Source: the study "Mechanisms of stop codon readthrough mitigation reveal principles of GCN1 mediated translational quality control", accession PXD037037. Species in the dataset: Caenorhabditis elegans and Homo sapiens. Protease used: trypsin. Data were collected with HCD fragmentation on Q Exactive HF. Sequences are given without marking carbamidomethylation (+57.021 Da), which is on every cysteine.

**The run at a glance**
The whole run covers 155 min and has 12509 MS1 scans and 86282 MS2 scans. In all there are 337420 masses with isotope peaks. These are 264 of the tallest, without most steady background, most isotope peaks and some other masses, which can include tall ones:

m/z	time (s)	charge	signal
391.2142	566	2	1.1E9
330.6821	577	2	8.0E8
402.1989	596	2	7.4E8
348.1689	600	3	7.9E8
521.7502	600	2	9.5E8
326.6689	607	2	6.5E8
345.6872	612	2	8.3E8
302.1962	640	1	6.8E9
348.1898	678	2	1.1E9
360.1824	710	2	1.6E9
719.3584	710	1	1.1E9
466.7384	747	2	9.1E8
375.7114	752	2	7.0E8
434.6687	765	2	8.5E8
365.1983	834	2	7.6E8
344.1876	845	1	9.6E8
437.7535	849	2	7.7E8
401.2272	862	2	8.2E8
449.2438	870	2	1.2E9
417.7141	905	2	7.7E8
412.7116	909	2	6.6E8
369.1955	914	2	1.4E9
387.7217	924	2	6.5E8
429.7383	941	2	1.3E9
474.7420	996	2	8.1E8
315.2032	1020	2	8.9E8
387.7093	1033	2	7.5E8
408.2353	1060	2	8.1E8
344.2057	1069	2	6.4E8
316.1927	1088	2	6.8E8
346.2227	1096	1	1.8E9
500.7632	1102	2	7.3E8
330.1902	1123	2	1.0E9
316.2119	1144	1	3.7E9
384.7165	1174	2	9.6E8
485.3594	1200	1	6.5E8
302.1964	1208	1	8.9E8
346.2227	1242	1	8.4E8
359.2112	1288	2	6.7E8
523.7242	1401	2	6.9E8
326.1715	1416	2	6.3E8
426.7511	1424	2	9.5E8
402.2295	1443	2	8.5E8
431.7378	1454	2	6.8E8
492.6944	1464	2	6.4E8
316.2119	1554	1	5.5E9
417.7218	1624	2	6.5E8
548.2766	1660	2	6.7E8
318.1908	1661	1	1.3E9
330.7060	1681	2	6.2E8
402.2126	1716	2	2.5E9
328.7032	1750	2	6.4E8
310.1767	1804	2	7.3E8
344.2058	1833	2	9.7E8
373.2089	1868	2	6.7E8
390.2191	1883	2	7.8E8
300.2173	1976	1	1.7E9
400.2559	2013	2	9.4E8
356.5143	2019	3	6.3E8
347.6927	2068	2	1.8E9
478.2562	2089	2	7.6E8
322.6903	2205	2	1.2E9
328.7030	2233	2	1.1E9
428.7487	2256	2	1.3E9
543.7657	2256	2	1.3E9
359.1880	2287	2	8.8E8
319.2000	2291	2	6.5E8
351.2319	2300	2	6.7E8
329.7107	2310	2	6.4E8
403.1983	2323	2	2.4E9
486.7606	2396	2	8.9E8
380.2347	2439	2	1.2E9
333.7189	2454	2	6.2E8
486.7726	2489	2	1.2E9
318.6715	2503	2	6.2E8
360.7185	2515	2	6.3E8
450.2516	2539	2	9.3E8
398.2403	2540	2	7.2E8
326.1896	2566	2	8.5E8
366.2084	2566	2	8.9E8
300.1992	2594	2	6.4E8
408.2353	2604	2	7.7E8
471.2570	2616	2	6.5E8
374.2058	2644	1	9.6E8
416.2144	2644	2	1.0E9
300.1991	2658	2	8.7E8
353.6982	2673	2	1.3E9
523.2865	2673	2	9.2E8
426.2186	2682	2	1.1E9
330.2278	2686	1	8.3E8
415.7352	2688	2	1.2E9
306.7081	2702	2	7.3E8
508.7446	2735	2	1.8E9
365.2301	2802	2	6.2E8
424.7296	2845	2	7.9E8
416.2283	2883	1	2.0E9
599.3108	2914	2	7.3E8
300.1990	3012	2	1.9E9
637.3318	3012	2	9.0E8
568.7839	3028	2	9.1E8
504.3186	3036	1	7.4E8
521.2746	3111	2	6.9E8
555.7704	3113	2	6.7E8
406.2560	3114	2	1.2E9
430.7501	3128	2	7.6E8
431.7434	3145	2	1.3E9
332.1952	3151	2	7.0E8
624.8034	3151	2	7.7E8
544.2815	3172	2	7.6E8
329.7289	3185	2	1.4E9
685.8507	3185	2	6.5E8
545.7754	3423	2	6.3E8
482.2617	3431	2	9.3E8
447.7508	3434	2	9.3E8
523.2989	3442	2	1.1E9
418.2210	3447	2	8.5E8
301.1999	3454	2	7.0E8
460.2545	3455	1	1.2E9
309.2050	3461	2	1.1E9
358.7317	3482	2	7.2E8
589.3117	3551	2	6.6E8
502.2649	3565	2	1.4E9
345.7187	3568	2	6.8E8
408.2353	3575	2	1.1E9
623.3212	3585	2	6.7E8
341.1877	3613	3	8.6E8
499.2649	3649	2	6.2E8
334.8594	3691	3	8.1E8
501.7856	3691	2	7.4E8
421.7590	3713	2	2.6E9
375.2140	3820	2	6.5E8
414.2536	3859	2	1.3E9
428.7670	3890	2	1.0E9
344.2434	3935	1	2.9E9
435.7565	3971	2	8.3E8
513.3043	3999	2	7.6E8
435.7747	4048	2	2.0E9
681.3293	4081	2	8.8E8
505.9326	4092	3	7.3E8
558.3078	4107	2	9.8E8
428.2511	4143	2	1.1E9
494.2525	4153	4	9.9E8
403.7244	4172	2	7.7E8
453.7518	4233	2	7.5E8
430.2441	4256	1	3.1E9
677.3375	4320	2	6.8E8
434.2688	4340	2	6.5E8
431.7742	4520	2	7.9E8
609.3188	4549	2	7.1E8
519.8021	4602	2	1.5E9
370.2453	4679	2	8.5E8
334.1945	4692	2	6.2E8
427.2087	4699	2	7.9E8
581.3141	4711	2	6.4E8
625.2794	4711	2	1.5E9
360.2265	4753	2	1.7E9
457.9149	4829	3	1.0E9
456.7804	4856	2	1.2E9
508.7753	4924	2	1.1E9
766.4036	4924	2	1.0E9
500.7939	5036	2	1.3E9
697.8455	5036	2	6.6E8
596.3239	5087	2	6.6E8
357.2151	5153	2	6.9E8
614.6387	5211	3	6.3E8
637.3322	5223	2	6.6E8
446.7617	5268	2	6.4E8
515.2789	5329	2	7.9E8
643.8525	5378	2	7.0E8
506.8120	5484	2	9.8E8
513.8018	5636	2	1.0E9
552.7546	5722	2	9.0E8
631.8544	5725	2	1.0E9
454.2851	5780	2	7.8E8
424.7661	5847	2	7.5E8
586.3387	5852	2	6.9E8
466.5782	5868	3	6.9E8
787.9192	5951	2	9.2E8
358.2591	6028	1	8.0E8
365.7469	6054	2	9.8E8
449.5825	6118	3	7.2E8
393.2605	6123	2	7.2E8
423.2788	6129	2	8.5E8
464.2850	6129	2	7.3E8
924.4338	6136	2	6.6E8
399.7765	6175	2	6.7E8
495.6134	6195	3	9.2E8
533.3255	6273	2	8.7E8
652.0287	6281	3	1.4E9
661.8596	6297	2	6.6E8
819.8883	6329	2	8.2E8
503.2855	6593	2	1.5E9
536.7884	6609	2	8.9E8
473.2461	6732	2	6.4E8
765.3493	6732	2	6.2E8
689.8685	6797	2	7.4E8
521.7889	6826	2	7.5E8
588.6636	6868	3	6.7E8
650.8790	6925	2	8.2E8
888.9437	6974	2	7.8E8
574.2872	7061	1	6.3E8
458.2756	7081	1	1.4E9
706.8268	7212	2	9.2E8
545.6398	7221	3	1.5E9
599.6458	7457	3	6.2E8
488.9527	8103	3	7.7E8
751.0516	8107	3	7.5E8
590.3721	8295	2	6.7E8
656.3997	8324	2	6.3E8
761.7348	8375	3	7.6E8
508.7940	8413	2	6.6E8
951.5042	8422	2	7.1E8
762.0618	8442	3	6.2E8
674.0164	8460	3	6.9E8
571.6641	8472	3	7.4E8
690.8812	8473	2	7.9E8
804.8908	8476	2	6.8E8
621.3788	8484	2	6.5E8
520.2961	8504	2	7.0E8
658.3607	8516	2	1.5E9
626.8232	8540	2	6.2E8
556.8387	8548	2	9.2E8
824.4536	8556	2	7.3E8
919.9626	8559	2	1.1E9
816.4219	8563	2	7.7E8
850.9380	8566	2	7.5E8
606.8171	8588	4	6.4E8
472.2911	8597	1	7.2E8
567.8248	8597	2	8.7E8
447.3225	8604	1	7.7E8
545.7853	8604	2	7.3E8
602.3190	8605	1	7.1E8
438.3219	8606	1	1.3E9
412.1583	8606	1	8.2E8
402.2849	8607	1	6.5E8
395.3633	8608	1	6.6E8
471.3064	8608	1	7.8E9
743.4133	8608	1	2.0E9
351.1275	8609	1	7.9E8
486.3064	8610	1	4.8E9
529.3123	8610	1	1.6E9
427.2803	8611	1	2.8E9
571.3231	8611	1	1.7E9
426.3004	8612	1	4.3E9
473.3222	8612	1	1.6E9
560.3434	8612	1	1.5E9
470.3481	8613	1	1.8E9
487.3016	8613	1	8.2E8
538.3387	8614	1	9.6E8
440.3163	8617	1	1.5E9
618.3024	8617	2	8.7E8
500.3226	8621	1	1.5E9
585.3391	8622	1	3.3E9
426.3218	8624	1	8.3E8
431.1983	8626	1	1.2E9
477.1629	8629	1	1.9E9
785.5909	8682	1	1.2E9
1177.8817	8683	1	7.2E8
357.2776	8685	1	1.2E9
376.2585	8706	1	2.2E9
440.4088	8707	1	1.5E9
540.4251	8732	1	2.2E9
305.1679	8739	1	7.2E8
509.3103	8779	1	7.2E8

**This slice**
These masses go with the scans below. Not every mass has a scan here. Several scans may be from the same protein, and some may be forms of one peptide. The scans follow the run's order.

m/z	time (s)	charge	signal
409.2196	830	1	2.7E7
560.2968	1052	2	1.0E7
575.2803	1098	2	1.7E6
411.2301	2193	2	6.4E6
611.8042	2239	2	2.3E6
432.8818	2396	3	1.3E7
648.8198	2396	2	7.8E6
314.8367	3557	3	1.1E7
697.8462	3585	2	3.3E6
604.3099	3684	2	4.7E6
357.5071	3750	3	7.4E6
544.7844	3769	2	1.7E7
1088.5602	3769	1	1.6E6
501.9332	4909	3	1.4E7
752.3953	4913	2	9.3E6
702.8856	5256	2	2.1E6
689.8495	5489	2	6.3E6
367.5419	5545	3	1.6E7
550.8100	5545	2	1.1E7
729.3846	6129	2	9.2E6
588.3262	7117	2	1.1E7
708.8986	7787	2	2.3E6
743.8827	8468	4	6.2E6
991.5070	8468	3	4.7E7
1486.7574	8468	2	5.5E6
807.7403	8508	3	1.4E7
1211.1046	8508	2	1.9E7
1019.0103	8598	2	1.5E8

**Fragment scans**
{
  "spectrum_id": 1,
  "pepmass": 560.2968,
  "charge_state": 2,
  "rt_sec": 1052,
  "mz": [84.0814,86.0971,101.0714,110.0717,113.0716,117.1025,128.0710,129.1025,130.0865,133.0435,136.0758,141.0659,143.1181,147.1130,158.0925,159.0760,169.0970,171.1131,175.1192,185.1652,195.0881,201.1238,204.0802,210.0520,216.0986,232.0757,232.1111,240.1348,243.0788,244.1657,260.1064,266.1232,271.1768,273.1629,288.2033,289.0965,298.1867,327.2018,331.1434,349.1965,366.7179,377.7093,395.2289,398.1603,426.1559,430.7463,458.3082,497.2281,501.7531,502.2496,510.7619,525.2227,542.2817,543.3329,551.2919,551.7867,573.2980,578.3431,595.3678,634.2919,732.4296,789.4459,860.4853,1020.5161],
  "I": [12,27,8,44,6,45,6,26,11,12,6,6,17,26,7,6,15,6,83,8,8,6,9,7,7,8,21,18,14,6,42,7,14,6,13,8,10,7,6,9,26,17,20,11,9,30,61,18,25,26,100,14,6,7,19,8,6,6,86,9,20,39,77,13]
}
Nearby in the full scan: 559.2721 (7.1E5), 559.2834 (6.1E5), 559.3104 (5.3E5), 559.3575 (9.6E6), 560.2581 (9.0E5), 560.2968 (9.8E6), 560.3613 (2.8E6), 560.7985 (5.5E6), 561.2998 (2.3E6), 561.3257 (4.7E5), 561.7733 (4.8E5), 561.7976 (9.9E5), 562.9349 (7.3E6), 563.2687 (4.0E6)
Peak identities: 175.1192: y1 | 288.2033: y2 | 458.3082: y4 | 595.3678: y5 | 298.1867: y5^2 | 732.4296: y6 | 366.7179: y6^2 | 789.4459: y7 | 395.2289: y7^2 | 860.4853: y8 | 430.7463: y8^2 | 1020.5161: y9 | 510.7619: y9^2 | 260.1064: b2 | 331.1434: b3 | 525.2227: b5 | 158.0925: y1-17 | 271.1768: y2-17 | 578.3431: y5-17 | 502.2496: y9-17^2 | 232.1111: a2 | 497.2281: a5 | 551.2919: precursor-18^2 | 551.7867: precursor-17^2 | 143.1181: internal GL-28 | 171.1131: internal GL | 195.0881: internal GH | 204.0802: internal CA-28 | 232.0757: internal CA | 266.1232: internal AGH | 289.0965: internal CAG | 426.1559: internal CAGH | 86.0971: immonium L/I | 110.0717: immonium H | 133.0435: immonium C(cam)
Best match: VCAGHHGLIR, 99%

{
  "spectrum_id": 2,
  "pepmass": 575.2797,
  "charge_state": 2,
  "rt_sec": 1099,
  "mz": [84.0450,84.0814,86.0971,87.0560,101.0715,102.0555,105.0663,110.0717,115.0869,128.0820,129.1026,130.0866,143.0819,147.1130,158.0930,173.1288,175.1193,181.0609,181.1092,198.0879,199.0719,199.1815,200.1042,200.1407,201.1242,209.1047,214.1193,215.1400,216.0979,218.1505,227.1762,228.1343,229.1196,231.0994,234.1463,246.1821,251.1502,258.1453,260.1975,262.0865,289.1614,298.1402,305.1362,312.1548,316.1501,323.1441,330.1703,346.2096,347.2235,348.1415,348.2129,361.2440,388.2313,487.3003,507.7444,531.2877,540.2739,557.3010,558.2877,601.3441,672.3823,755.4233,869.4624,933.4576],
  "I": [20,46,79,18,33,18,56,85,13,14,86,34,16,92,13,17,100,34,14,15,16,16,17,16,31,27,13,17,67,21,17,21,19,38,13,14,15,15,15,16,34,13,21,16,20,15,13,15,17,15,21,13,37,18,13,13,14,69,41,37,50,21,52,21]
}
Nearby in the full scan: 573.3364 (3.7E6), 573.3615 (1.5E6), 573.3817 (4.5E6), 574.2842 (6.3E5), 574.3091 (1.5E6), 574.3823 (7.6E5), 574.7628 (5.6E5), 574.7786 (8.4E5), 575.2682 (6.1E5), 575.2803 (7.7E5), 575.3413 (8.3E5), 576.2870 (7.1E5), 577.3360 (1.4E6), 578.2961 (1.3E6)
Peak identities: 175.1193: y1 | 289.1614: y2 | 388.2313: y3 | 487.3003: y4 | 601.3441: y5 | 672.3823: y6 | 933.4576: y8 | 216.0979: b2 | 158.0930: y1-17 | 869.4624: y8-64 | 198.0879: b2-18 | 199.0719: b2-17 | 84.0450: immonium Q-17 | 87.0560: immonium N | 101.0715: immonium Q
Best match: SQNM(+15.99)ANVVNR picked at isotope +1, 99%

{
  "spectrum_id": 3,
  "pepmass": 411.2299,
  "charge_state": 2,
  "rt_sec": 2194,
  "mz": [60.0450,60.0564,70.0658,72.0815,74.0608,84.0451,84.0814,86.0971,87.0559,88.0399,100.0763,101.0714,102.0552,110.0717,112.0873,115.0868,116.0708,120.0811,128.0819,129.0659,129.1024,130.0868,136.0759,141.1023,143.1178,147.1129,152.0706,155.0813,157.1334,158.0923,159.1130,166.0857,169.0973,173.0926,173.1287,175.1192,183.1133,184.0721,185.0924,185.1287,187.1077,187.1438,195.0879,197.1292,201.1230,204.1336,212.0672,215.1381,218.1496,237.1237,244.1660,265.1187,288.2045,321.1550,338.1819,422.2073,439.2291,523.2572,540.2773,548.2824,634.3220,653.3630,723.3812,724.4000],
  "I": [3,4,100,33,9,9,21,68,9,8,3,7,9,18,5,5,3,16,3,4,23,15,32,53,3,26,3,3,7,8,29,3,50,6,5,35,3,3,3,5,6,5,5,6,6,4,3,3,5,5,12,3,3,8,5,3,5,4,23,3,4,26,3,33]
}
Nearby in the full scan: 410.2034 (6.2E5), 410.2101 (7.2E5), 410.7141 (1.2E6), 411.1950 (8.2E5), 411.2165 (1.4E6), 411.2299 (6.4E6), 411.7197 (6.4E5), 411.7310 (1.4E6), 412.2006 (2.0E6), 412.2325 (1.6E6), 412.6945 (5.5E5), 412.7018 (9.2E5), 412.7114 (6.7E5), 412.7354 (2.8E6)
Peak identities: 175.1192: y1 | 338.1819: y2 | 439.2291: y3 | 540.2773: y4 | 653.3630: y5 | 724.4000: y6 | 169.0973: b2 | 158.0923: y1-17 | 321.1550: y2-17 | 422.2073: y3-17 | 523.2572: y4-17 | 141.1023: a2 | 157.1334: internal AI-28 | 185.1287: internal AI | 187.1438: internal IT-28 | 197.1292: internal IT-18 | 215.1381: internal IT | 237.1237: internal TY-28 | 265.1187: internal TY | 70.0658: immonium P | 74.0608: immonium T | 86.0971: immonium L/I | 112.0873: immonium R-17 | 136.0759: immonium Y
Best match: PAITTYR, 99%

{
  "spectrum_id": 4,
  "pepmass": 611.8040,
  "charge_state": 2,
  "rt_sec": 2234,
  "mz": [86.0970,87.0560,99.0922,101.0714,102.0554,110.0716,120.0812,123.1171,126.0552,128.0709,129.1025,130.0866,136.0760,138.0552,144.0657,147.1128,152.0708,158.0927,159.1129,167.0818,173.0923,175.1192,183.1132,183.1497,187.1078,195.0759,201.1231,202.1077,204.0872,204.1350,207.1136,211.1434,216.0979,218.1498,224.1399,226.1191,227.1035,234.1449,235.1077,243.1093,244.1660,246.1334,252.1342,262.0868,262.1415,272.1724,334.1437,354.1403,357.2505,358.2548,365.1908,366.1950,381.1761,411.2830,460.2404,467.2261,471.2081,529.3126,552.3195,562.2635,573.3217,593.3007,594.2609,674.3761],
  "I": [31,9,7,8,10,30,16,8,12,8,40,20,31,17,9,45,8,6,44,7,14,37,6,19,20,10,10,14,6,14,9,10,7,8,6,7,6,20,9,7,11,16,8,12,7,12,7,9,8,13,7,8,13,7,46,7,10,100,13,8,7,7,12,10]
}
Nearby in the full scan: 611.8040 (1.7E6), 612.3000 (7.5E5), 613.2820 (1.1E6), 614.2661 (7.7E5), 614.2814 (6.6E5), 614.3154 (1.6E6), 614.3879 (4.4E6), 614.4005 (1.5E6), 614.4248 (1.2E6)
Peak identities: 147.1128: y1 | 234.1449: y2 | 460.2404: y4 | 573.3217: y5 | 674.3761: y6 | 187.1078: b2 | 334.1437: b3 | 129.1025: y1-18 | 130.0866: y1-17 | 159.1129: a2 | 86.0970: immonium L/I | 87.0560: immonium N | 102.0554: immonium E
Best match: SVM(+15.99)NTTLPESK, 99%

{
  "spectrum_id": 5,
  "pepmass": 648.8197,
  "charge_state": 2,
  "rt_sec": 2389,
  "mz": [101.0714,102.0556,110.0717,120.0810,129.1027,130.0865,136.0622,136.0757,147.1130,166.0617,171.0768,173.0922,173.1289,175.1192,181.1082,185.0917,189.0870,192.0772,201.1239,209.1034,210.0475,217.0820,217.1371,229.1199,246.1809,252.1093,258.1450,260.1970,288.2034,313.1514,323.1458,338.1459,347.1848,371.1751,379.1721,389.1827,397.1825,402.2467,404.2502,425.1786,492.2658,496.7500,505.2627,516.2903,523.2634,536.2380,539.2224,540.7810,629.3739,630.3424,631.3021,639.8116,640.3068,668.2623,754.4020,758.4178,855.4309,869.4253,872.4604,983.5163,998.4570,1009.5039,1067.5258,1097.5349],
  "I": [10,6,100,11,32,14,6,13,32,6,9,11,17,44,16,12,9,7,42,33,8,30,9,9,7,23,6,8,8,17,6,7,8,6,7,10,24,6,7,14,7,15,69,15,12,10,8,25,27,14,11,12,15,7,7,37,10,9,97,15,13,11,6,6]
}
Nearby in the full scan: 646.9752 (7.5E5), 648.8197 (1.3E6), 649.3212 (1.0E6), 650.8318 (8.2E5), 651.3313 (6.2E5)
Peak identities: 175.1192: y1 | 288.2034: y2 | 402.2467: y3 | 516.2903: y4 | 629.3739: y5 | 758.4178: y6 | 872.4604: y7 | 505.2627: y8^2 | 540.7810: y9^2 | 217.0820: b2 | 425.1786: b4 | 539.2224: b5 | 668.2623: b6 | 855.4309: y7-17 | 496.7500: y8-17^2 | 189.0870: a2 | 397.1825: a4 | 639.8116: precursor-18^2 | 640.3068: precursor-17^2 | 181.1082: internal AH-28 | 209.1034: internal AH | 252.1093: internal HN | 323.1458: internal AHN | 102.0556: immonium E | 110.0717: immonium H
Best match: TDAHNELNNLR, 99%

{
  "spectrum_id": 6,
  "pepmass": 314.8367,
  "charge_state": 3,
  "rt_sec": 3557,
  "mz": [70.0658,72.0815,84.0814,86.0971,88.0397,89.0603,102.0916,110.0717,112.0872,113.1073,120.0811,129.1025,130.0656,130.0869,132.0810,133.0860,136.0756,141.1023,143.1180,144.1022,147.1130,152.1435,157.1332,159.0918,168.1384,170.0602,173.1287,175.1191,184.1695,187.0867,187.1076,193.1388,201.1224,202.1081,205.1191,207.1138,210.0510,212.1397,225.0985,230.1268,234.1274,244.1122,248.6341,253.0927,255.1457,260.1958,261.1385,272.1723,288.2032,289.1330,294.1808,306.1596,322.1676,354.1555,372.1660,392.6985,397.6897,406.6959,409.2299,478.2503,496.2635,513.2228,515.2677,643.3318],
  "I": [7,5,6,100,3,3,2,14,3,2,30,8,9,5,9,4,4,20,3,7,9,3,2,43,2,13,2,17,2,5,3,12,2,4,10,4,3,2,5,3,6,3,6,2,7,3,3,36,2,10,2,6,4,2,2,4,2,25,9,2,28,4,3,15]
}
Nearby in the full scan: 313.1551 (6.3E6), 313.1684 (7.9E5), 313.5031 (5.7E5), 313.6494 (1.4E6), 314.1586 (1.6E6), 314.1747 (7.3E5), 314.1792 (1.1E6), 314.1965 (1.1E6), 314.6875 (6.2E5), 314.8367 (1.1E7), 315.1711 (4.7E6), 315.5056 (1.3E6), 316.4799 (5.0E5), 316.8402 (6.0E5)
Peak identities: 175.1191: y1 | 272.1723: y2 | 409.2299: y3 | 205.1191: y3^2 | 496.2635: y4 | 248.6341: y4^2 | 643.3318: y5 | 322.1676: y5^2 | 255.1457: y2-17 | 478.2503: y4-18 | 406.6959: y6-17^2 | 225.0985: internal SH | 354.1555: internal FSH-18 | 372.1660: internal FSH | 70.0658: immonium P | 86.0971: immonium L/I | 110.0717: immonium H | 112.0872: immonium R-17 | 120.0811: immonium F | 159.0918: immonium W
Best match: LWFSHPR, 98%

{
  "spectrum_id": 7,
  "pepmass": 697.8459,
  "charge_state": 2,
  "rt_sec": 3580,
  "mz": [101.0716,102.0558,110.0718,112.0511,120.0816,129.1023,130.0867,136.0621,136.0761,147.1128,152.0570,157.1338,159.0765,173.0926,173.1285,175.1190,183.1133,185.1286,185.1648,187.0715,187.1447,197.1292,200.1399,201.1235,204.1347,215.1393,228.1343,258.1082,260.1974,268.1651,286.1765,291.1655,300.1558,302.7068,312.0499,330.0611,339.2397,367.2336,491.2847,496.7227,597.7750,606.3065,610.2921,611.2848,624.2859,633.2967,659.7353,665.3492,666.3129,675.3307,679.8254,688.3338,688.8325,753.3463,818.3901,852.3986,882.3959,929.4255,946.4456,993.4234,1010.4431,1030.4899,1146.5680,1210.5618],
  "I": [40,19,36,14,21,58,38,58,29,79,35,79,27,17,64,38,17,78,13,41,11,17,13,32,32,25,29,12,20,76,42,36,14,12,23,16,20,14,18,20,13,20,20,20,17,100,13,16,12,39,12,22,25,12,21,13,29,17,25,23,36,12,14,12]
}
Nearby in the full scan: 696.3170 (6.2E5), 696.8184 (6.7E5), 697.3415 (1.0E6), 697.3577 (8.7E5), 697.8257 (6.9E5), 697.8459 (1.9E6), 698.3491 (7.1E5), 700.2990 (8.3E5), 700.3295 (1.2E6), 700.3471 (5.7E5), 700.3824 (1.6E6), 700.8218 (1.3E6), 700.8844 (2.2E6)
Peak identities: 147.1128: y1 | 204.1347: y2 | 291.1655: y3 | 491.2847: y5 | 606.3065: y6 | 753.3463: y7 | 882.3959: y8 | 1010.4431: y9 | 1210.5618: y11 | 185.1286: b2 | 286.1765: b3 | 129.1023: y1-18 | 130.0867: y1-17 | 818.3901: y8-64 | 946.4456: y9-64 | 993.4234: y9-17 | 496.7227: y9-18^2 | 1146.5680: y11-64 | 268.1651: b3-18 | 367.2336: b4-18 | 157.1338: a2 | 688.8325: precursor-18^2 | 101.0716: immonium Q | 102.0558: immonium E
Best match: ALTVQEM(+15.99)DSLSGK, 99%

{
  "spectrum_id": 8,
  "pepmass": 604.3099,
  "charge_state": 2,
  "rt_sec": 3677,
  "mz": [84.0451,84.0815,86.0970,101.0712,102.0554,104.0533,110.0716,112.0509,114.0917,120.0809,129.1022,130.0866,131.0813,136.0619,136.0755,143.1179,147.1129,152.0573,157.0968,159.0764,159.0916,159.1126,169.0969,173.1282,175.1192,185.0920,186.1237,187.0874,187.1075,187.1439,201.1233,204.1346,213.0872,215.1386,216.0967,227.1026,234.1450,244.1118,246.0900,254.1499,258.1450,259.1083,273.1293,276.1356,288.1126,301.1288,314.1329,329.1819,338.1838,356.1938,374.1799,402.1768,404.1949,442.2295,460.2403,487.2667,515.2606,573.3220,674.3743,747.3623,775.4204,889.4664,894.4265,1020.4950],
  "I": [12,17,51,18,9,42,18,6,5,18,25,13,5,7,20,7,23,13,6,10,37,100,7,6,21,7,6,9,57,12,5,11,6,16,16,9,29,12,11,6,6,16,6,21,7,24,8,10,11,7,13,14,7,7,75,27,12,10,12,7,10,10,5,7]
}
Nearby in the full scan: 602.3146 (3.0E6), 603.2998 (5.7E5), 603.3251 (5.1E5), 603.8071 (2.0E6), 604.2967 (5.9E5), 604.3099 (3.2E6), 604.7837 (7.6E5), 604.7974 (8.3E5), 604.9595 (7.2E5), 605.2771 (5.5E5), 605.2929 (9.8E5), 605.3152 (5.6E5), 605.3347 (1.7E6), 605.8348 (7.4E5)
Peak identities: 147.1129: y1 | 234.1450: y2 | 460.2403: y4 | 573.3220: y5 | 674.3743: y6 | 775.4204: y7 | 889.4664: y8 | 1020.4950: y9 | 187.1075: b2 | 747.3623: b7 | 129.1022: y1-18 | 130.0866: y1-17 | 442.2295: y4-18 | 329.1819: y6-17^2 | 169.0969: b2-18 | 159.1126: a2 | 187.1439: internal TL-28 | 215.1386: internal TL | 216.0967: internal NT | 227.1026: internal PE | 246.0900: internal MN | 314.1329: internal PES | 84.0451: immonium E-18 | 84.0815: immonium K-17 | 86.0970: immonium L/I | 102.0554: immonium E | 104.0533: immonium M
Best match: SVMNTTLPESK picked at isotope +1, 99%

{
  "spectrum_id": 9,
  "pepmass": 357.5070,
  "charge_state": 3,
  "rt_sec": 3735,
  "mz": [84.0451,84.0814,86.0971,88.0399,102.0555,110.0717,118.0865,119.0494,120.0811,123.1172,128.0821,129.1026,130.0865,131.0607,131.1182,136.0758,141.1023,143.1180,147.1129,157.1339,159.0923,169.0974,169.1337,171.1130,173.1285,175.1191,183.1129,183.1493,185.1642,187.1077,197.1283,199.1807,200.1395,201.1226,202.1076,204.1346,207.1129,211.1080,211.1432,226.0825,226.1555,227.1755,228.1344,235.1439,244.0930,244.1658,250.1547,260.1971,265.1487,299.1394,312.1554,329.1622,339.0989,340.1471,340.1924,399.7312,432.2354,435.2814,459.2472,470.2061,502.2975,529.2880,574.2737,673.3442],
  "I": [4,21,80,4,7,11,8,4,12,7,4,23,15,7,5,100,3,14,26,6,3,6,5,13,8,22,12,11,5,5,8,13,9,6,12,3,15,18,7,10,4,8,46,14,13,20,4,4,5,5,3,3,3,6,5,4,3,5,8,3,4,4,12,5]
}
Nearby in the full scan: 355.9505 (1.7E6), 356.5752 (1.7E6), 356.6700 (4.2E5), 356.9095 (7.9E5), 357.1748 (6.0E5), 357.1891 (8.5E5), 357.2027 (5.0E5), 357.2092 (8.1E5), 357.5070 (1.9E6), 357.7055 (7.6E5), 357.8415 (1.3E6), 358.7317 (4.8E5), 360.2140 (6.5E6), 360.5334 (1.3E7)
Peak identities: no assignments
Best match: unknown

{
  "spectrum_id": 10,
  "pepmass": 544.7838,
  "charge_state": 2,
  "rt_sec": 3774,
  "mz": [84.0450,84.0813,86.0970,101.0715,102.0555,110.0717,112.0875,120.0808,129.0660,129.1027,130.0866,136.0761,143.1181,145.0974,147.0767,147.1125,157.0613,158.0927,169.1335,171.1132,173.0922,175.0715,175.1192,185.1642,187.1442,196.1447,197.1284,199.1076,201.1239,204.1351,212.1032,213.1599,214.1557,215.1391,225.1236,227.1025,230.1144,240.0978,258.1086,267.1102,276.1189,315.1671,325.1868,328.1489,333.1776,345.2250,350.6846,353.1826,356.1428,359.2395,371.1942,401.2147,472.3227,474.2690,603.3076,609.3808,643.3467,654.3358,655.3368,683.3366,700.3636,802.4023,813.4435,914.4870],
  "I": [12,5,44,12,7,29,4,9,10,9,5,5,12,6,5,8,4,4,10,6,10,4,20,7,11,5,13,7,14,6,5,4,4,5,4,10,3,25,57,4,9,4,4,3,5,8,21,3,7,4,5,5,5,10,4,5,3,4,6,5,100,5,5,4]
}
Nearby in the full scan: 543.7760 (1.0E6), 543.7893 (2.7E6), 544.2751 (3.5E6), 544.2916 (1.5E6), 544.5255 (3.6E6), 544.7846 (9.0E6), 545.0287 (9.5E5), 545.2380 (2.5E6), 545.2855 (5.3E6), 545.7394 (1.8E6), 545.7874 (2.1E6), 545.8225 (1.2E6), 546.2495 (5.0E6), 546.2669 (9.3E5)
Peak identities: 175.1192: y1 | 345.2250: y3 | 474.2690: y4 | 603.3076: y5 | 700.3636: y6 | 350.6846: y6^2 | 813.4435: y7 | 914.4870: y8 | 175.0715: b2 | 276.1189: b3 | 158.0927: y1-17 | 683.3366: y6-17 | 157.0613: b2-18 | 258.1086: b3-18 | 371.1942: b4-18 | 147.0767: a2 | 143.1181: internal LG-28 | 171.1132: internal LG | 187.1442: internal TI-28 | 197.1284: internal TI-18 | 199.1076: internal PE-28 | 215.1391: internal TI | 227.1025: internal PE | 356.1428: internal PEE | 84.0450: immonium E-18 | 86.0970: immonium L/I | 102.0555: immonium E | 112.0875: immonium R-17
Best match: SSTIPEELGR, 99%

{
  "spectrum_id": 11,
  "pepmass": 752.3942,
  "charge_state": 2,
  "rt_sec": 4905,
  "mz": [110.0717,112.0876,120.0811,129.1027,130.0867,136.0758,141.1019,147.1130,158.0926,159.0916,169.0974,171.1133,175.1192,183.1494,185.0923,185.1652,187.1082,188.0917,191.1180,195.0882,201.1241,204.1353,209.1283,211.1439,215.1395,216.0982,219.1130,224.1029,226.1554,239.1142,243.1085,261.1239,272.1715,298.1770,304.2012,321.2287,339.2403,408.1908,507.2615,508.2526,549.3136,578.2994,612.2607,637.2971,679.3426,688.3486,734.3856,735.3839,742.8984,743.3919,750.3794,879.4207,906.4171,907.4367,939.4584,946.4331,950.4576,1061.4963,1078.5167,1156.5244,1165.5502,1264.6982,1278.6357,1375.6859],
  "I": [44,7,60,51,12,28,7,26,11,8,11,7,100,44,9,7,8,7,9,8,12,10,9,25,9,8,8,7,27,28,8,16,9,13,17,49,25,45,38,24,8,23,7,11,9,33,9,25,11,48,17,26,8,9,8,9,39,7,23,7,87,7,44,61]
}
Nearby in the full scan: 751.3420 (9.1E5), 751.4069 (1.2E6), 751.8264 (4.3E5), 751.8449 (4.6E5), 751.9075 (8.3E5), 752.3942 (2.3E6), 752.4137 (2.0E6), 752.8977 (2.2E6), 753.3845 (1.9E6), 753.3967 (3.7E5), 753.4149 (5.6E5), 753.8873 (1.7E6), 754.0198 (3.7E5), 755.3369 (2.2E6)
Peak identities: 175.1192: y1 | 508.2526: y4 | 637.2971: y5 | 750.3794: y6 | 879.4207: y7 | 950.4576: y8 | 1078.5167: y9 | 1165.5502: y10 | 1278.6357: y11 | 1375.6859: y12 | 688.3486: y12^2 | 226.1554: b2 | 339.2403: b3 | 158.0926: y1-17 | 1061.4963: y9-17 | 679.3426: y12-18^2 | 209.1283: b2-17 | 321.2287: b3-18 | 743.3919: precursor-18^2 | 183.1494: internal PL-28 | 191.1180: internal AF-28 | 201.1241: internal LS | 211.1439: internal PL | 216.0982: internal SQ | 219.1130: internal AF | 298.1770: internal PLS | 112.0876: immonium R-17 | 120.0811: immonium F
Best match: KPLSQAELEAFDR, 99%

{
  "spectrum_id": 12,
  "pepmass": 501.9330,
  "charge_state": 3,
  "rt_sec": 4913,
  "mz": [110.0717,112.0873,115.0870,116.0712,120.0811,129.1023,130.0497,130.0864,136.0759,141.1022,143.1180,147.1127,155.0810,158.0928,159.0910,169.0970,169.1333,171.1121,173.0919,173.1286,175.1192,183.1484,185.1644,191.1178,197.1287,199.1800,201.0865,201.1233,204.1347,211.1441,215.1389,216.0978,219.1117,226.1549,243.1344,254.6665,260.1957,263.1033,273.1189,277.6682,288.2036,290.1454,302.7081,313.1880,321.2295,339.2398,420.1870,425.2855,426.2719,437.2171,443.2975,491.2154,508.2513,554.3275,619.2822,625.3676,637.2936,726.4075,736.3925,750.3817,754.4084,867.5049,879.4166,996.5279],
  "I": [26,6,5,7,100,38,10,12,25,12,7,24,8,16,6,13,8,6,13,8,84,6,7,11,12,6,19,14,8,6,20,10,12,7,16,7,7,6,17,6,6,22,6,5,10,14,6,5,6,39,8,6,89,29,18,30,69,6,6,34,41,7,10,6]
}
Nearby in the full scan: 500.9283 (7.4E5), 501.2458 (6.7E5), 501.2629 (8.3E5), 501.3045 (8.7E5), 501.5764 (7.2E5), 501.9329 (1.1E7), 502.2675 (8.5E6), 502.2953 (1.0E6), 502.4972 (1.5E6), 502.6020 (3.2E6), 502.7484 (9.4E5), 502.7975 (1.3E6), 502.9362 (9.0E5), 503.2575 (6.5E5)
Same neutral mass as scan 11, in a different charge state and at about the same time. Recurring here: scan 11's b2, b3, y1, y4, y5, y6 and y7.
Peak identities: 175.1192: y1 | 290.1454: y2 | 437.2171: y3 | 219.1117: y3^2 | 508.2513: y4 | 637.2936: y5 | 750.3817: y6 | 879.4166: y7 | 226.1549: b2 | 339.2398: b3 | 426.2719: b4 | 554.3275: b5 | 277.6682: b5^2 | 625.3676: b6 | 313.1880: b6^2 | 754.4084: b7 | 867.5049: b8 | 996.5279: b9 | 158.0928: y1-17 | 273.1189: y2-17 | 420.1870: y3-17 | 619.2822: y5-18 | 321.2295: b3-18 | 736.3925: b7-18 | 173.0919: internal AE-28 | 173.1286: internal LS-28 | 183.1484: internal PL-28 | 201.0865: internal AE | 201.1233: internal LS | 211.1441: internal PL | 215.1389: internal EL-28 | 216.0978: internal SQ | 243.1344: internal EL | 263.1033: internal FD | 112.0873: immonium R-17 | 120.0811: immonium F
Best match: KPLSQAELEAFDR, 99%

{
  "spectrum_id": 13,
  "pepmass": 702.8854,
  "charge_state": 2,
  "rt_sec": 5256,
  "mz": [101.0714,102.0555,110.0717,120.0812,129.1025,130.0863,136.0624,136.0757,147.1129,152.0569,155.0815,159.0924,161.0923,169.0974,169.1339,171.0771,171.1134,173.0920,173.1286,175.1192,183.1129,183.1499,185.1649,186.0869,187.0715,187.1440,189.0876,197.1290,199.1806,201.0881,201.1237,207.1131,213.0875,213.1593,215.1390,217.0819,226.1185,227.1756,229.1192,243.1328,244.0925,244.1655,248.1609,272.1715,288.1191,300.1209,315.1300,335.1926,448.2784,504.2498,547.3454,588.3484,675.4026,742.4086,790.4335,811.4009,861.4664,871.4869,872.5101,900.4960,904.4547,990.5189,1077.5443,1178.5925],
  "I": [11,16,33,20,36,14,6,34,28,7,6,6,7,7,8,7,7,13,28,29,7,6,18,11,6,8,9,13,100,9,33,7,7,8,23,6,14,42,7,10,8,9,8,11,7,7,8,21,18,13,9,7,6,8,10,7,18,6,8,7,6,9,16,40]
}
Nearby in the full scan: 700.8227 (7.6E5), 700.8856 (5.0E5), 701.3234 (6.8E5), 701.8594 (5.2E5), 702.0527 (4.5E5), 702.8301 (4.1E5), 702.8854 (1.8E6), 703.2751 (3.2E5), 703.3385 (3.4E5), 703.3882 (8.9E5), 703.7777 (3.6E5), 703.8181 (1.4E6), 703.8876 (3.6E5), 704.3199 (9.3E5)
Peak identities: 147.1129: y1 | 248.1609: y2 | 335.1926: y3 | 448.2784: y4 | 547.3454: y5 | 675.4026: y6 | 790.4335: y7 | 861.4664: y8 | 990.5189: y9 | 1077.5443: y10 | 1178.5925: y11 | 227.1756: b2 | 129.1025: y1-18 | 130.0863: y1-17 | 199.1806: a2 | 288.1191: internal SEA | 315.1300: internal ADQ | 101.0714: immonium Q | 102.0555: immonium E
Best match: IITSEADQVLSTK, 99%

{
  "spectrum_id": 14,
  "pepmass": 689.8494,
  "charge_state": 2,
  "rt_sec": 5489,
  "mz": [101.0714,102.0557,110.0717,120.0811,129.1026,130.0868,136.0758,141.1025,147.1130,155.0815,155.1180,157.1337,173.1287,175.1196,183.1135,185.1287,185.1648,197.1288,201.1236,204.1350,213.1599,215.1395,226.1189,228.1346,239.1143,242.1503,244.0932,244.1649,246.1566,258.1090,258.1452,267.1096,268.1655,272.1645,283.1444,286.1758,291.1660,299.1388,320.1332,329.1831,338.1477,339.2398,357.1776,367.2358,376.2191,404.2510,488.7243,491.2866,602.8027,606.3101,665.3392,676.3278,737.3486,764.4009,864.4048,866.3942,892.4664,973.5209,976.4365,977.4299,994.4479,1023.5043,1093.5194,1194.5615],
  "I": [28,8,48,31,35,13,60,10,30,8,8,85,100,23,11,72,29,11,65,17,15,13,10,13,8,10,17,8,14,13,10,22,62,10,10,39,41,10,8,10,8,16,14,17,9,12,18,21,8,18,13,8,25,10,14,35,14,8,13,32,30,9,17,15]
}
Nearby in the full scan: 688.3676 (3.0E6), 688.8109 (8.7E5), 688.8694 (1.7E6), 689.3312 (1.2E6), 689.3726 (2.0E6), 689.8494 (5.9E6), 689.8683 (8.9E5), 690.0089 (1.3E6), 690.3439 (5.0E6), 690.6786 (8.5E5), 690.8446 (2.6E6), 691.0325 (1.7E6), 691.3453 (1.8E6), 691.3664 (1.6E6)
Against scan 7, the neutral mass is about 15.99 Da lighter. Recurring here: that scan's b2, b3, y1, y2, y3, y5 and y6. Shifted by that mass: scan 7's y7 to 737.3486, y8 to 866.3942, y9 to 994.4479, y11 to 1194.5615.
Peak identities: 147.1130: y1 | 204.1350: y2 | 291.1660: y3 | 404.2510: y4 | 491.2866: y5 | 606.3101: y6 | 737.3486: y7 | 866.3942: y8 | 994.4479: y9 | 1093.5194: y10 | 1194.5615: y11 | 185.1287: b2 | 286.1758: b3 | 129.1026: y1-18 | 130.0868: y1-17 | 976.4365: y9-18 | 977.4299: y9-17 | 488.7243: y9-18^2 | 268.1655: b3-18 | 367.2358: b4-18 | 157.1337: a2 | 173.1287: internal TV-28 | 183.1135: internal TV-18 | 197.1288: internal LT-18 | 201.1236: internal TV | 215.1395: internal LT | 228.1346: internal VQ | 258.1090: internal QE | 258.1452: internal LSG | 329.1831: internal TVQ | 357.1776: internal VQE | 101.0714: immonium Q | 102.0557: immonium E
Best match: ALTVQEMDSLSGK, 99%

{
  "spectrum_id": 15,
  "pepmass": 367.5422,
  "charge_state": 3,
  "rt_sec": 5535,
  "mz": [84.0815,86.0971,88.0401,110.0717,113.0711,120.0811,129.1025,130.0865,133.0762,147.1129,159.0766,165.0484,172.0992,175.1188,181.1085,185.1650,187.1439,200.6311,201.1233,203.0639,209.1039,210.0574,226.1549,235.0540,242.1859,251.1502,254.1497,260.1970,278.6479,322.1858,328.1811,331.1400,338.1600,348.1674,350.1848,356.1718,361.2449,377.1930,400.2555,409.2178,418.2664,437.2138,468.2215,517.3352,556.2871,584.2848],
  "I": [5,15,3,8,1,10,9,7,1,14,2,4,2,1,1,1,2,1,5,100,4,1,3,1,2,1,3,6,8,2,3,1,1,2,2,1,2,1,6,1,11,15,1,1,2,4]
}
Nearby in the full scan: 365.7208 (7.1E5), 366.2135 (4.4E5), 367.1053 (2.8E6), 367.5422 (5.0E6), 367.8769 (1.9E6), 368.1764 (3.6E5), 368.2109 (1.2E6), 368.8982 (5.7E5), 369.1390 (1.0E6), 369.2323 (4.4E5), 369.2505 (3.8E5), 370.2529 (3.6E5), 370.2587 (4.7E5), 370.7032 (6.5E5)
Peak identities: 147.1129: y1 | 260.1970: y2 | 361.2449: y3 | 418.2664: y4 | 517.3352: y5 | 437.2138: b4 | 584.2848: b5 | 129.1025: y1-18 | 130.0865: y1-17 | 242.1859: y2-18 | 400.2555: y4-18 | 200.6311: y4-18^2 | 348.1674: b3-18 | 88.0401: a1 | 201.1233: a2 | 409.2178: a4 | 556.2871: a5 | 322.1858: internal IHA | 356.1718: internal HAF | 84.0815: immonium K-17 | 86.0971: immonium L/I | 110.0717: immonium H | 120.0811: immonium F
Best match: DIHAFVGTLK, 99%

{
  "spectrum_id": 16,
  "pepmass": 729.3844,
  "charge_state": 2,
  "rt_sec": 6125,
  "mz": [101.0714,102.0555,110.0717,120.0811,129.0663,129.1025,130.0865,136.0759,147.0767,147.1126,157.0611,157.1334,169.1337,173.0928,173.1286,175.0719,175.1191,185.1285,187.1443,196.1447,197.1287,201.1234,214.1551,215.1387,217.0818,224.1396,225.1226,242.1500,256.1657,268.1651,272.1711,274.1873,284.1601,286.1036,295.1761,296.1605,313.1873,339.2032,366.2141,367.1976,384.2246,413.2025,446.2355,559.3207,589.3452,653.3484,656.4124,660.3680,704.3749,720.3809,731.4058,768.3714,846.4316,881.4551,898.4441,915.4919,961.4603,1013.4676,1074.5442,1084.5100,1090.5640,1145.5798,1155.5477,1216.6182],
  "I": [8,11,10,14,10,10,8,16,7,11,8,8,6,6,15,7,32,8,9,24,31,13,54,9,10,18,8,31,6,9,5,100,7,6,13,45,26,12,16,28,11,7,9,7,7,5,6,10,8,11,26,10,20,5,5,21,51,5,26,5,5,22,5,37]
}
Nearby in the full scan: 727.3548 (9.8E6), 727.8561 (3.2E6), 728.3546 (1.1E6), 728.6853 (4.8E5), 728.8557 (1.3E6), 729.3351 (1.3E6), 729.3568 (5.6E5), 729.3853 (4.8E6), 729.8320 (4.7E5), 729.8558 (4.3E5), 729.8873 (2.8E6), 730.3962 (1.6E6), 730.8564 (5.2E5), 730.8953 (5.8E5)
Peak identities: 175.1191: y1 | 274.1873: y2 | 446.2355: y4 | 559.3207: y5 | 660.3680: y6 | 731.4058: y7 | 846.4316: y8 | 961.4603: y9 | 1074.5442: y10 | 1145.5798: y11 | 1216.6182: y12 | 242.1500: b2 | 313.1873: b3 | 384.2246: b4 | 224.1396: b2-18 | 225.1226: b2-17 | 295.1761: b3-18 | 296.1605: b3-17 | 366.2141: b4-18 | 367.1976: b4-17 | 101.0714: a1 | 214.1551: a2 | 720.3809: precursor-18^2 | 157.1334: internal LA-28 | 173.0928: internal AT | 185.1285: internal LA | 187.1443: internal TI-28 | 197.1287: internal TI-18 | 215.1387: internal TI | 256.1657: internal LAA
Best match: QLAAIDDATIGDVR, 99%

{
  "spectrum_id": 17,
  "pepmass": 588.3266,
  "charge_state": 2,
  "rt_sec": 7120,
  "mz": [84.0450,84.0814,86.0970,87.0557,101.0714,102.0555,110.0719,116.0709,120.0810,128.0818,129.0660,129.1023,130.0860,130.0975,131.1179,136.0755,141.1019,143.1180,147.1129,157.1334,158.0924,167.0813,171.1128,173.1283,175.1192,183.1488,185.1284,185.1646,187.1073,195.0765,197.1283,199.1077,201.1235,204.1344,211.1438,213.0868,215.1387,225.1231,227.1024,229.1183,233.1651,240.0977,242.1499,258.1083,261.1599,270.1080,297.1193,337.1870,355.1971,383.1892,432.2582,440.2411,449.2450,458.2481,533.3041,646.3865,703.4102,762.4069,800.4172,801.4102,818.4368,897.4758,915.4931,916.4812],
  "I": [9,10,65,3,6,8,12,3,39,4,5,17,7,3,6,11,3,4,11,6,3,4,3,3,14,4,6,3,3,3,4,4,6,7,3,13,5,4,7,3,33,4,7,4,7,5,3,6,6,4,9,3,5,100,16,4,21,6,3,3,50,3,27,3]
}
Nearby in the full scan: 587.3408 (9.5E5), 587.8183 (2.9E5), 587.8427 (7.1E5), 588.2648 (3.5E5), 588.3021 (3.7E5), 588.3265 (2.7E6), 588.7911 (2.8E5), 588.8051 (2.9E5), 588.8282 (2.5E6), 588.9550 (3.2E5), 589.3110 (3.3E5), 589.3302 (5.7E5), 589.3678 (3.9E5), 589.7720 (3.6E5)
Peak identities: 175.1192: y1 | 432.2582: y4 | 533.3041: y5 | 646.3865: y6 | 703.4102: y7 | 818.4368: y8 | 915.4931: y9 | 458.2481: y9^2 | 261.1599: b2 | 801.4102: b8 | 158.0924: y1-17 | 897.4758: y9-18 | 449.2450: y9-18^2 | 233.1651: a2 | 143.1180: internal GL-28 | 171.1128: internal GL | 173.1283: internal LS-28 | 197.1283: internal LT-18 | 201.1235: internal LS | 213.0868: internal PD | 215.1387: internal LT | 270.1080: internal PDG | 86.0970: immonium L/I | 120.0810: immonium F
Best match: LFPDGLTGLSR, 99%

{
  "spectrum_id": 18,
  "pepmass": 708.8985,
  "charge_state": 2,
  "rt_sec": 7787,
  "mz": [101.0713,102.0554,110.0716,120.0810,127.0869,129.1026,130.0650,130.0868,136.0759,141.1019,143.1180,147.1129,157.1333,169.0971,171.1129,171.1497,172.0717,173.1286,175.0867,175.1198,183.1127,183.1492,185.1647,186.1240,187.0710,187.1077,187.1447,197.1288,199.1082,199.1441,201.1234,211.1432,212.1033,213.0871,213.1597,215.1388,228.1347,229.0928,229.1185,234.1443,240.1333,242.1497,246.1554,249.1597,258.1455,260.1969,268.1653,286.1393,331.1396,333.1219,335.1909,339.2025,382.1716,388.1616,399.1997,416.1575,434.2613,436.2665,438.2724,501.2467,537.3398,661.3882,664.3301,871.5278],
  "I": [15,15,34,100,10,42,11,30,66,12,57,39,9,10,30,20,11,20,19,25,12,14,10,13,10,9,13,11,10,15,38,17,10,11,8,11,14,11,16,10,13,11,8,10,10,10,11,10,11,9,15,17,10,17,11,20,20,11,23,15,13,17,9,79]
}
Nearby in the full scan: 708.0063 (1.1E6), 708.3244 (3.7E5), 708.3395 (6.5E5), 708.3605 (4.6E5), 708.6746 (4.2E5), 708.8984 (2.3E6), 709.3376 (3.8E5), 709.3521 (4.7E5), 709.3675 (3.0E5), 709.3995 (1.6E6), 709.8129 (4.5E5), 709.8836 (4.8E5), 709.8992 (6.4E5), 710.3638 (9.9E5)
Peak identities: 147.1129: y1 | 234.1443: y2 | 335.1909: y3 | 434.2613: y4 | 661.3882: y7 | 871.5278: y9 | 436.2665: y9^2 | 171.1129: b2 | 228.1347: b3 | 399.1997: b5 | 129.1026: y1-18 | 130.0868: y1-17 | 382.1716: b5-17 | 143.1180: a2 | 229.0928: internal GNG | 242.1497: internal LGA | 268.1653: internal PLG | 339.2025: internal PLGA | 438.2724: internal PLGAV | 537.3398: internal PLGAVV | 120.0810: immonium F
Best match: GIGNGFPLGAVVTSK, 99%

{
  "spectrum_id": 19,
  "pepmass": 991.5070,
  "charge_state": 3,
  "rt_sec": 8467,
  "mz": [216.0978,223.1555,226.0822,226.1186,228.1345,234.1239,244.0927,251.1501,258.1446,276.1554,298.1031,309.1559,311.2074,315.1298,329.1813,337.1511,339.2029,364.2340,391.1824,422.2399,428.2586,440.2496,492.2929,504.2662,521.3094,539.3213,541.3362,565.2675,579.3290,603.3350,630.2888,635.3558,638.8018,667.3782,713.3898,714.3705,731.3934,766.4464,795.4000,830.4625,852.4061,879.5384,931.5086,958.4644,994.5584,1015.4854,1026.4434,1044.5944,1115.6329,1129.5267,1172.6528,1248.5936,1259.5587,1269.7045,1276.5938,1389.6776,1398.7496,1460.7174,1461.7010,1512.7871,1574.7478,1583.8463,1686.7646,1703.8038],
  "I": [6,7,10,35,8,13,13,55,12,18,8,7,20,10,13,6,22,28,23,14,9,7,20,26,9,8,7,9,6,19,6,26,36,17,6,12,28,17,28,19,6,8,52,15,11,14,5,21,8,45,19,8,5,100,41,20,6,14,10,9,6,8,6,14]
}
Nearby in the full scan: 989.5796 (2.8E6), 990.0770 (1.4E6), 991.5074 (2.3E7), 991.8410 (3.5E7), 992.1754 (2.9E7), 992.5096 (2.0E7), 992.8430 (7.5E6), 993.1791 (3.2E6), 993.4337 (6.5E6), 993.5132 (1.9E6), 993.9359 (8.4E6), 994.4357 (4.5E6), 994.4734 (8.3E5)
Peak identities: 276.1554: y2 | 391.1824: y3 | 504.2662: y4 | 603.3350: y5 | 731.3934: y6 | 830.4625: y7 | 931.5086: y8 | 1044.5944: y9 | 1115.6329: y10 | 1172.6528: y11 | 1269.7045: y12 | 635.3558: y12^2 | 1398.7496: y13 | 1512.7871: y14 | 251.1501: b2 | 364.2340: b3 | 492.2929: b4 | 579.3290: b5 | 795.4000: b7 | 958.4644: b8 | 1015.4854: b9 | 1129.5267: b10 | 565.2675: b10^2 | 1276.5938: b11 | 638.8018: b11^2 | 1389.6776: b12 | 1460.7174: b13 | 1574.7478: b14 | 1703.8038: b15 | 852.4061: b15^2 | 258.1446: y2-18 | 713.3898: y6-18 | 714.3705: y6-17 | 1259.5587: b11-17 | 630.2888: b11-17^2 | 1686.7646: b15-17 | 223.1555: a2 | 1248.5936: a11 | 216.0978: internal QS | 226.0822: internal NE-18 | 226.1186: internal PGA | 228.1345: internal VQ | 244.0927: internal NE | 315.1298: internal ANE | 329.1813: internal IQS | 339.2029: internal PGAI | 440.2496: internal PGAIT | 539.3213: internal PGAITV
Best match: LHIQSTDYGNFLANEPGAITVQVIDEK, 99%

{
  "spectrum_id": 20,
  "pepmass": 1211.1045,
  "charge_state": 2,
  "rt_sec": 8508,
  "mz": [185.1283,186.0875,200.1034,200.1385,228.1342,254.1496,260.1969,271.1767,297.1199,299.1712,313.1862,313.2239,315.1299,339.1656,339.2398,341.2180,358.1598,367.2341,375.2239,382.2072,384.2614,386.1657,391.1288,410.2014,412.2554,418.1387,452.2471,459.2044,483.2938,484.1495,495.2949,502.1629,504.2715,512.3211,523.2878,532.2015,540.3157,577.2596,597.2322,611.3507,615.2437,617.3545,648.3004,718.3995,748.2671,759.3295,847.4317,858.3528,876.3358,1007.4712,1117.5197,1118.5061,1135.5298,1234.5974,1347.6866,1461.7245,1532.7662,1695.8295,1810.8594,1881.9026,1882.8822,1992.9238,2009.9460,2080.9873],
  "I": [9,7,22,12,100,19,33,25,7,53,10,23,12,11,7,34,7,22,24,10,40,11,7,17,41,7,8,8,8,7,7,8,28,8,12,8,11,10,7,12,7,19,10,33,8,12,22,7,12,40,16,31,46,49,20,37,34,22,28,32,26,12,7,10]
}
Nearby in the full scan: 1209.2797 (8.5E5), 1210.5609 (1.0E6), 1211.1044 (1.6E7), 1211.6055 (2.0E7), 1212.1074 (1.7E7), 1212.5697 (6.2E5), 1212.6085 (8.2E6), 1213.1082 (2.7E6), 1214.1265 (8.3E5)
Peak identities: 260.1969: y2 | 375.2239: y3 | 504.2715: y4 | 617.3545: y5 | 718.3995: y6 | 1007.4712: y8 | 1135.5298: y9 | 1234.5974: y10 | 1347.6866: y11 | 1461.7245: y12 | 1532.7662: y13 | 1695.8295: y14 | 1810.8594: y15 | 1881.9026: y16 | 2009.9460: y17 | 2080.9873: y18 | 228.1342: b3 | 341.2180: b4 | 412.2554: b5 | 540.3157: b6 | 611.3507: b7 | 1117.5197: y9-18 | 1118.5061: y9-17 | 1992.9238: y17-17 | 523.2878: b6-17 | 200.1385: a3 | 313.2239: a4 | 384.2614: a5 | 512.3211: a6 | 185.1283: internal LA | 186.0875: internal AN | 200.1034: internal AQ | 299.1712: internal ANL | 313.1862: internal LAQ | 315.1299: internal QAD | 358.1598: internal LED | 386.1657: internal AQAD | 391.1288: internal CET | 418.1387: internal QCE
Best match: GGLLAQADYANLVQCETLEDLK, 99%

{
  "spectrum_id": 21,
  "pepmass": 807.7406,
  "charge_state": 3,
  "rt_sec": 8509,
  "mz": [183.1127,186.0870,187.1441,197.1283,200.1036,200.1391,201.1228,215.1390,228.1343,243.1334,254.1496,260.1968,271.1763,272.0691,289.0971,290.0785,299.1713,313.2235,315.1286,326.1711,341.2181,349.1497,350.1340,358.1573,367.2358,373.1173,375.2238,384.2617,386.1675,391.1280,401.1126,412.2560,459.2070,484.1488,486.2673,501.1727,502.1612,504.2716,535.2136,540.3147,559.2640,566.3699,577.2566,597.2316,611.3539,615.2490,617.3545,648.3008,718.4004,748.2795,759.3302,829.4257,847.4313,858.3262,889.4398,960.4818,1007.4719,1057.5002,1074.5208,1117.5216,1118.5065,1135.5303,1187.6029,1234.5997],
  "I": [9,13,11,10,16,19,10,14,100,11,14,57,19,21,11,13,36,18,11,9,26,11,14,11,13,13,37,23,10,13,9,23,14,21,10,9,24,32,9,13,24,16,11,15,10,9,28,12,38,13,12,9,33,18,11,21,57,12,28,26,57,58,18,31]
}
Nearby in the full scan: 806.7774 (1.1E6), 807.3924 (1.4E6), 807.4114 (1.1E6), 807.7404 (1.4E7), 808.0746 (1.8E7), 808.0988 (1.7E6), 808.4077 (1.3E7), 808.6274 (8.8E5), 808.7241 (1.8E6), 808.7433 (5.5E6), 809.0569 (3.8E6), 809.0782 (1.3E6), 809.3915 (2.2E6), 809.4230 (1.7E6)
The same neutral mass as scan 20, at another charge and at about the same time. The peaks in common include that scan's y2, y3, y4, y5, y6, y8, y9 and y10.
Peak identities: 260.1968: y2 | 375.2238: y3 | 504.2716: y4 | 617.3545: y5 | 718.4004: y6 | 1007.4719: y8 | 1135.5303: y9 | 1234.5997: y10 | 228.1343: b3 | 341.2181: b4 | 412.2560: b5 | 540.3147: b6 | 611.3539: b7 | 889.4398: b9 | 960.4818: b10 | 1074.5208: b11 | 1187.6029: b12 | 829.4257: y7-18 | 1117.5216: y9-18 | 1118.5065: y9-17 | 559.2640: y9-18^2 | 1057.5002: b11-17 | 200.1391: a3 | 313.2235: a4 | 384.2617: a5 | 186.0870: internal AN | 187.1441: internal TL-28 | 197.1283: internal TL-18 | 200.1036: internal AQ | 215.1390: internal TL | 243.1334: internal LE | 272.0691: internal CE-18 | 289.0971: internal QC | 290.0785: internal CE | 299.1713: internal ANL | 315.1286: internal QAD | 349.1497: internal YAN | 350.1340: internal ADY | 373.1173: internal CET-18 | 386.1675: internal AQAD | 391.1280: internal CET | 459.2070: internal TLED
Best match: GGLLAQADYANLVQCETLEDLK, 99%

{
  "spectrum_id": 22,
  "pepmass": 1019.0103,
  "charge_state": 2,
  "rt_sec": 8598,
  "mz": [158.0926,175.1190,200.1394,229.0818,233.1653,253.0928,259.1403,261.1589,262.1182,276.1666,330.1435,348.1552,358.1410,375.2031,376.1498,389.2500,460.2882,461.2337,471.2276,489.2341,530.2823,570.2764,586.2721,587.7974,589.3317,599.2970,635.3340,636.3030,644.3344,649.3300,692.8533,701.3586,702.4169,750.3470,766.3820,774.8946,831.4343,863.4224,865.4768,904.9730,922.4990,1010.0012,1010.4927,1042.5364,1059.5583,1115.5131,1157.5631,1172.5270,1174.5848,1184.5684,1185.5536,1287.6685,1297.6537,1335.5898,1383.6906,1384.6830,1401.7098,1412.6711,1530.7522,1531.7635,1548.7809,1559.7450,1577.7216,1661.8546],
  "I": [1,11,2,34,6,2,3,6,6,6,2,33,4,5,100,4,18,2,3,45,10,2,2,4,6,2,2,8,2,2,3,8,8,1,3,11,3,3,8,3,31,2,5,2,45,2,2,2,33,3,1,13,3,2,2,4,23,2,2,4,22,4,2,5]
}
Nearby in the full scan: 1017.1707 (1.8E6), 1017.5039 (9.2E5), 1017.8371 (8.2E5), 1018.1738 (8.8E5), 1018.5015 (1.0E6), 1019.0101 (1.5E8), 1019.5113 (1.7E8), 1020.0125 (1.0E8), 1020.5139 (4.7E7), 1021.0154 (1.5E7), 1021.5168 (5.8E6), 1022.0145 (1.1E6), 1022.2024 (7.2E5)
Peak identities: 175.1190: y1 | 276.1666: y2 | 389.2500: y3 | 460.2882: y4 | 589.3317: y5 | 702.4169: y6 | 865.4768: y7 | 922.4990: y8 | 1059.5583: y9 | 530.2823: y9^2 | 1174.5848: y10 | 587.7974: y10^2 | 1287.6685: y11 | 644.3344: y11^2 | 1401.7098: y12 | 701.3586: y12^2 | 1548.7809: y13 | 774.8946: y13^2 | 1661.8546: y14 | 831.4343: y14^2 | 904.9730: y15^2 | 229.0818: b2 | 376.1498: b3 | 489.2341: b4 | 636.3030: b5 | 750.3470: b6 | 863.4224: b7 | 1115.5131: b9 | 1172.5270: b10 | 1335.5898: b11 | 1577.7216: b13 | 158.0926: y1-17 | 259.1403: y2-17 | 1042.5364: y9-17 | 1157.5631: y10-17 | 635.3340: y11-18^2 | 1383.6906: y12-18 | 1384.6830: y12-17 | 1531.7635: y13-17 | 766.3820: y13-17^2 | 358.1410: b3-18 | 471.2276: b4-18 | 348.1552: a3 | 1010.0012: precursor-18^2 | 1010.4927: precursor-17^2 | 233.1653: internal FL-28 | 253.0928: internal DH | 261.1589: internal FL | 262.1182: internal FN | 375.2031: internal LFN
Best match: (+42.01)-GEFLFNIDHGYLEALTR, 99%

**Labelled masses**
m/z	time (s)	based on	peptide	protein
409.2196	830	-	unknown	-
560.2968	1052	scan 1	VCAGHHGLIR	rps-29
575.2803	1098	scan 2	SQNM(+15.99)ANVVNR picked at isotope +1	tat-5
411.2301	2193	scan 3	PAITTYR	R05D3.9/R05D3.10
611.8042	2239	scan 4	SVM(+15.99)NTTLPESK	tat-5
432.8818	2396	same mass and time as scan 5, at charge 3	TDAHNELNNLR	tat-5
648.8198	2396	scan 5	TDAHNELNNLR	tat-5
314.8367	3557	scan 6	LWFSHPR	rps-29
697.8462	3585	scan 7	ALTVQEM(+15.99)DSLSGK	R05D3.9/R05D3.10
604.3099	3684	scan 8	SVMNTTLPESK picked at isotope +1	tat-5
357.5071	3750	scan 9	unknown	-
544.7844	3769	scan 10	SSTIPEELGR	tat-5
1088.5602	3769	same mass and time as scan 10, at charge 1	SSTIPEELGR	tat-5
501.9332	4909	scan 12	KPLSQAELEAFDR	tat-5
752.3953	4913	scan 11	KPLSQAELEAFDR	tat-5
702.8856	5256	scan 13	IITSEADQVLSTK	R05D3.9/R05D3.10
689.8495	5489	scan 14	ALTVQEMDSLSGK	R05D3.9/R05D3.10
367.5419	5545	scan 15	DIHAFVGTLK	tat-5
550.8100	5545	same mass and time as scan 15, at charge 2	DIHAFVGTLK	tat-5
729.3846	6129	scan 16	QLAAIDDATIGDVR	Alanine--glyoxylate aminotransferase 2, mitochondrial (O02158)
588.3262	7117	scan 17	LFPDGLTGLSR	vha-16
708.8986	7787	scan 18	GIGNGFPLGAVVTSK	Alanine--glyoxylate aminotransferase 2, mitochondrial (O02158)
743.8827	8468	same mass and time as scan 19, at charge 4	LHIQSTDYGNFLANEPGAITVQVIDEK	vha-16
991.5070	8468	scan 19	LHIQSTDYGNFLANEPGAITVQVIDEK	vha-16
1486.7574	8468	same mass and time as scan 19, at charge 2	LHIQSTDYGNFLANEPGAITVQVIDEK	vha-16
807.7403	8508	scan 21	GGLLAQADYANLVQCETLEDLK	vha-16
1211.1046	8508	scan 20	GGLLAQADYANLVQCETLEDLK	vha-16
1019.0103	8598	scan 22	(+42.01)-GEFLFNIDHGYLEALTR	vha-16

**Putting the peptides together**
- Scans 1 and 6: 2 peptides of Small ribosomal subunit protein uS14 (rps-29, P90983). These scans cover residues 6-12 and 23-32 of its 56 residues.
- Scans 2, 4, 5, 8, 10, 11, 12 and 15: 6 peptides of Probable phospholipid-transporting ATPase tat-5 (tat-5, G5EBH1). These scans cover residues 282-291, 333-343, 426-435, 630-642, 655-664 and 737-747 of its 1074 residues.
- Scans 3, 7, 13 and 14: 3 peptides of Uncharacterized protein R05D3.9 (R05D3.9/R05D3.10, P34542). These scans cover residues 202-214, 426-432 and 565-577 of its 646 residues.
- Scans 16 and 18: 2 peptides of Alanine--glyoxylate aminotransferase 2, mitochondrial (CELE_T09B4.8, O02158). These scans cover residues 291-305 and 356-369 of its 444 residues.
- Scans 17, 19, 20, 21 and 22: 4 peptides of V-type proton ATPase subunit (vha-16, Q95YD5). These scans cover residues 2-18, 22-70 and 244-254 of its 348 residues.